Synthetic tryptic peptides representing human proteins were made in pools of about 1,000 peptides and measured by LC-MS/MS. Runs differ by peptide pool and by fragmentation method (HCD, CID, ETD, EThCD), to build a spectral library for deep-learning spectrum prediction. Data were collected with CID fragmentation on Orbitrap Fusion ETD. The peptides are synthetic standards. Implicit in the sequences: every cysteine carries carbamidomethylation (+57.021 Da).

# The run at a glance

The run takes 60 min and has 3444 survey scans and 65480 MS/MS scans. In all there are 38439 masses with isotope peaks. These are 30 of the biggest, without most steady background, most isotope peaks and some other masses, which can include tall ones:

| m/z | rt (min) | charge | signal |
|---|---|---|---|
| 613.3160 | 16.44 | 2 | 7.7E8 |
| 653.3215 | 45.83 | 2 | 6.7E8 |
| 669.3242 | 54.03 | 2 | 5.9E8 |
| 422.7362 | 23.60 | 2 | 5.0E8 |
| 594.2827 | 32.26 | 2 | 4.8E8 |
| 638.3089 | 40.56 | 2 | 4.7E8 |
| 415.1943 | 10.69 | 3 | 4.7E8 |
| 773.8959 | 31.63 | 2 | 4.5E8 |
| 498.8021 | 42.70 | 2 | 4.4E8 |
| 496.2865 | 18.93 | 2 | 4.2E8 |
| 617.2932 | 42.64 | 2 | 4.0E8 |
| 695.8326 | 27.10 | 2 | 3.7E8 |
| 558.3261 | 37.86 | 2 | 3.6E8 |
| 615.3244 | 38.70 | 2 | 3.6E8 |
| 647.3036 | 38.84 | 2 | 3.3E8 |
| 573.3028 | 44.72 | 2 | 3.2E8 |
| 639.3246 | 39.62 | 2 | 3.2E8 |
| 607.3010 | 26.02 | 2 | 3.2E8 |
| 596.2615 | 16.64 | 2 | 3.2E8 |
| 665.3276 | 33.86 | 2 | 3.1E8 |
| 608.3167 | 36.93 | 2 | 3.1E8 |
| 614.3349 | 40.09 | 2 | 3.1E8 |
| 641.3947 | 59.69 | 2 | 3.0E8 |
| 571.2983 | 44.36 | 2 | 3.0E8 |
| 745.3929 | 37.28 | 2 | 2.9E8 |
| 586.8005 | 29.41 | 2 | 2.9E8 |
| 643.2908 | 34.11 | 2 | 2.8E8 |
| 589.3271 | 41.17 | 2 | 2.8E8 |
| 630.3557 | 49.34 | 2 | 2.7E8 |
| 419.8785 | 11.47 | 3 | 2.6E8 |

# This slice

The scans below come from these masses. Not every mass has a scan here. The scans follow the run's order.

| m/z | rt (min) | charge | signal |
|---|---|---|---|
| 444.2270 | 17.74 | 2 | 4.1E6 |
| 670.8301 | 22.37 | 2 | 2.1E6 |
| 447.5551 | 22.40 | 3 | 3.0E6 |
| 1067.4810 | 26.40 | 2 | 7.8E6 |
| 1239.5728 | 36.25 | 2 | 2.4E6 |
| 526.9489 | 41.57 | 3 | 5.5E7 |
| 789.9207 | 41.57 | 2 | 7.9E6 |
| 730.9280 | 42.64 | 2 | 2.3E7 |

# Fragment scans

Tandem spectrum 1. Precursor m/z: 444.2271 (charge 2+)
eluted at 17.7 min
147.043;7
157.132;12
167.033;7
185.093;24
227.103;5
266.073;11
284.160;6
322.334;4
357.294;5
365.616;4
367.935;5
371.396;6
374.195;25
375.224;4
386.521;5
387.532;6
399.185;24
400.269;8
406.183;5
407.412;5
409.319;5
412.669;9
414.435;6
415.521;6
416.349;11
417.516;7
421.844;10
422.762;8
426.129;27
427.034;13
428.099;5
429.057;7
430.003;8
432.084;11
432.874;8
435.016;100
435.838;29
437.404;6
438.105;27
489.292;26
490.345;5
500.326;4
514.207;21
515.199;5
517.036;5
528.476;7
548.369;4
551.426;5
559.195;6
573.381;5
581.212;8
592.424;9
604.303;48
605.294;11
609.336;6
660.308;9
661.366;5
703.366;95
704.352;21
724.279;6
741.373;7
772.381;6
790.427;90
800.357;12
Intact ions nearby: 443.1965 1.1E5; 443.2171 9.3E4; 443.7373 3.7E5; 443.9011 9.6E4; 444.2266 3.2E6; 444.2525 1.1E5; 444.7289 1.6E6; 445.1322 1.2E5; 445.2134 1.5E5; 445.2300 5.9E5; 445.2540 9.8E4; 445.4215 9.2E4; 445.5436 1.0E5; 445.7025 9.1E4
Annotation: y5 604.303, y6 +V 703.366, b2 +PS 185.093, b3 +V 284.160, b4 +D 399.185, b5 +D 514.207, y7-H2O 772.381
Interpretation: PSVDDNLK
Confidence in the match: toss-up
Alternatives: PSVDDNIK (toss-up)
I/L variants: identical fragment masses.

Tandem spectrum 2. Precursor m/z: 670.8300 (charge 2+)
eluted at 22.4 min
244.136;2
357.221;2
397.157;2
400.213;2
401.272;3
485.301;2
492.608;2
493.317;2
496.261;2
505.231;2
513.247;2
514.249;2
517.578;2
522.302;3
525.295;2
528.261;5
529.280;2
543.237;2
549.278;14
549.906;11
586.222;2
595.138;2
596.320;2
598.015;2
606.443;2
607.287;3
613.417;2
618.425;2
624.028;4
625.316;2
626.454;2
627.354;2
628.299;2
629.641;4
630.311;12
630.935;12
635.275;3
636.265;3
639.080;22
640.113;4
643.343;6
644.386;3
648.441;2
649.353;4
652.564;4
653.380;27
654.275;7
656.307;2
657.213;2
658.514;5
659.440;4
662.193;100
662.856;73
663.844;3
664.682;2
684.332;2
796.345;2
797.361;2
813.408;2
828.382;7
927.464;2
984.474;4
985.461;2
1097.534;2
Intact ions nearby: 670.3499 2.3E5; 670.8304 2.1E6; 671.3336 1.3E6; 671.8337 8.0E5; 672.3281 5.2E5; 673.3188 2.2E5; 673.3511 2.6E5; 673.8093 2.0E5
Annotation: y4 528.261, y7 +GKD 828.382, y8 +V 927.464, y9 +G 984.474, y10 +I 1097.534, y10++ 549.278, b5 513.247, b8 +GKD 813.408, b4-NH3 397.157, b8-NH3 796.345, y9 M+1 985.461
Interpretation: QDIGVGKDFM(ox)SK
Confidence in the match: very likely
Alternatives: none found

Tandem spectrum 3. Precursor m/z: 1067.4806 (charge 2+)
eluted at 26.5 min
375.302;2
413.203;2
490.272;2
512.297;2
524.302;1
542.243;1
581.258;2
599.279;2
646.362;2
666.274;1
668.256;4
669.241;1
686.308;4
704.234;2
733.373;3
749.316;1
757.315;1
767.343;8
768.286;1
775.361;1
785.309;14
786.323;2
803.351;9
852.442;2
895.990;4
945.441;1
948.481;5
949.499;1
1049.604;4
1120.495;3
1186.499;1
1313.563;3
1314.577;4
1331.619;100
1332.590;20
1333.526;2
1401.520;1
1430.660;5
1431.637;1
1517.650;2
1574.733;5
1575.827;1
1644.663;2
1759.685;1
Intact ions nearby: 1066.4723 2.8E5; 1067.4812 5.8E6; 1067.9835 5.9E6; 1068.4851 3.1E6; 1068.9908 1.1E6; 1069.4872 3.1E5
Annotation: y4 490.272, y6 +GV 646.362, y7 +S 733.373, y9 +SQ 948.481, y11 +GD 1120.495, y13 +PN 1331.619, y14 +V 1430.660, y16 +GS 1574.733, y19++ +VSE 945.441, b8 803.351, b12 1186.499, b17 1644.663, b18 +D 1759.685, y13-H2O 1313.563, y13-NH3 1314.577, b8-H2O 785.309, b8-H2O M+1 786.323, y9 M+1 949.499
Interpretation: EDVSEGSVPNGDSQSGVDSLR
Confidence in the match: near certain
Alternatives: none found

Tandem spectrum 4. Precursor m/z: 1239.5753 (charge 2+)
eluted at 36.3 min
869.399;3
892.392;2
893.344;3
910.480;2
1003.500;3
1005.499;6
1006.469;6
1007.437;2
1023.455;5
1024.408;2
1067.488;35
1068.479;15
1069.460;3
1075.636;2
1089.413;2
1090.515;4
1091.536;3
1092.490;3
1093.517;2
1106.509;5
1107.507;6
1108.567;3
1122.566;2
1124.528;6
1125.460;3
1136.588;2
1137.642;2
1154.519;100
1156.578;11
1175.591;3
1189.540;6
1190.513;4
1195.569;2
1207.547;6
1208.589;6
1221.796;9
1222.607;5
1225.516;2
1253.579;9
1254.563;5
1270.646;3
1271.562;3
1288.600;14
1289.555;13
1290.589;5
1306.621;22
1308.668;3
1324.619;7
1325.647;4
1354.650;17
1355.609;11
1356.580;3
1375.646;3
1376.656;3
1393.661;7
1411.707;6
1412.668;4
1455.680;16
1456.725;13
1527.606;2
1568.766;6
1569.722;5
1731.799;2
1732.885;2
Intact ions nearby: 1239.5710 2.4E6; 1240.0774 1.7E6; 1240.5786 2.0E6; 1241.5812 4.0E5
Annotation: y7 869.399, y9 +PT 1067.488, y10 +S 1154.519, y11 +V 1253.579, y12 +T 1354.650, y13 +T 1455.680, y14 +L 1568.766, y15 +Y 1731.799, b9 1023.455, b10 +T 1124.528, b11 +T 1225.516, b12 +V 1324.619, b13 +S 1411.707, y9-CH4SO 1003.500, y10-CH4SO 1090.515, b8-H2O 892.392, b8-NH3 893.344, b9-NH3 1006.469, b10-H2O 1106.509, b10-NH3 1107.507, b11-H2O 1207.547, b12-H2O 1306.621, b13-H2O 1393.661, y9 M+1 1068.479, y10-CH4SO M+1 1091.536, y11 M+1 1254.563
Interpretation: NTELSSDYLTTVSPTSQCSM(ox)LK
Confidence in the match: very likely
Alternatives: none found

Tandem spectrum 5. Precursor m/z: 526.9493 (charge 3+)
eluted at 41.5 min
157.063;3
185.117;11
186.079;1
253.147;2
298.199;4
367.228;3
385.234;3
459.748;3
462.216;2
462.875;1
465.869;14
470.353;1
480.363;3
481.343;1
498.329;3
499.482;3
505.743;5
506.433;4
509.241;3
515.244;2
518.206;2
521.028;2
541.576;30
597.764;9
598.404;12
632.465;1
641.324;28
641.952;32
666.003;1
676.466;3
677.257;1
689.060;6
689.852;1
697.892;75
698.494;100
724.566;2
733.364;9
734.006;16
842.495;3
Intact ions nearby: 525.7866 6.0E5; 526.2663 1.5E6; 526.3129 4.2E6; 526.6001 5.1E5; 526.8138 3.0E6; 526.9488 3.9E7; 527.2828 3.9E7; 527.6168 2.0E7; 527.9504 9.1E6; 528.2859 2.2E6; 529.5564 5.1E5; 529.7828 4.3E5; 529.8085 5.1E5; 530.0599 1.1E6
Annotation: y8++ 462.216, y9++ +S 505.743, y12++ +SIA 641.324, y14++ +AL 733.364, b3 +LAL 298.199, b4 +S 385.234, b5 +I 498.329, b4-H2O 367.228
Interpretation: LALSIASGLAHLHM(ox)E
Confidence in the match: very likely
Alternatives: none found

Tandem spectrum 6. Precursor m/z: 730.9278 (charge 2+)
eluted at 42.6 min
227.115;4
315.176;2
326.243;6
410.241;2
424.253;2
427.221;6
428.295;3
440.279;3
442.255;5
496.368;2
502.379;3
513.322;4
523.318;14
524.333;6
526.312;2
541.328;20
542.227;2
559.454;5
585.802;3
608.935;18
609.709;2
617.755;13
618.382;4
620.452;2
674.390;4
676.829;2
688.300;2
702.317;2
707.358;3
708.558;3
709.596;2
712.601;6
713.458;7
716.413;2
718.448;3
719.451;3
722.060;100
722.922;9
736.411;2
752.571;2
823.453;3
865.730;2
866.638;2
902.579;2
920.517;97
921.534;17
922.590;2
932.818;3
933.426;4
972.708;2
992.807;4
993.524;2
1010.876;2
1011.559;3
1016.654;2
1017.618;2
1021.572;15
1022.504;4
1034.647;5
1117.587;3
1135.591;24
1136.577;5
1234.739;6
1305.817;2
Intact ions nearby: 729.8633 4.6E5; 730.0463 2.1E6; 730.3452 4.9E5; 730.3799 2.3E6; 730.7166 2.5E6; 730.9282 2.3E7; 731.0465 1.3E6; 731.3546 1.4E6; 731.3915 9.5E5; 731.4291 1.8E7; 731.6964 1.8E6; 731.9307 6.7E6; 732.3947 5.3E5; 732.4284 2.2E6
Annotation: y4 427.221, y5 +V 526.312, y7 +PL 736.411, y8 +S 823.453, y9 +P 920.517, y10 +T 1021.572, y11 +N 1135.591, y13++ +LV 674.390, b3 +ILV 326.243, b4 +N 440.279, b5 +T 541.328, b10 1034.647, b13 +TGL 1305.817, y7-H2O 718.448, y11-H2O 1117.587, b5-H2O 523.318, b10-H2O 1016.654, b10-NH3 1017.618, y9 M+1 921.534, y11 M+1 1136.577
Interpretation: ILVNTPSPLVTGLH
Confidence in the match: near certain
Alternatives: none found

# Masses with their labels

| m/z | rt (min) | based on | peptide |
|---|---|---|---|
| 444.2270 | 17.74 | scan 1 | PSVDDNLK (I or L uncertain) |
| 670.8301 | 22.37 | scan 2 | QDIGVGKDFM(ox)SK |
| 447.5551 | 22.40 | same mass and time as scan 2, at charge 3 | QDIGVGKDFM(ox)SK |
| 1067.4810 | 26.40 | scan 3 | EDVSEGSVPNGDSQSGVDSLR |
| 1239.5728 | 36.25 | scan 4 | NTELSSDYLTTVSPTSQCSM(ox)LK |
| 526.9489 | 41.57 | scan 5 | LALSIASGLAHLHM(ox)E |
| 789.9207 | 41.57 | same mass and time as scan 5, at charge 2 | LALSIASGLAHLHM(ox)E |
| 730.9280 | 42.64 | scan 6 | ILVNTPSPLVTGLH |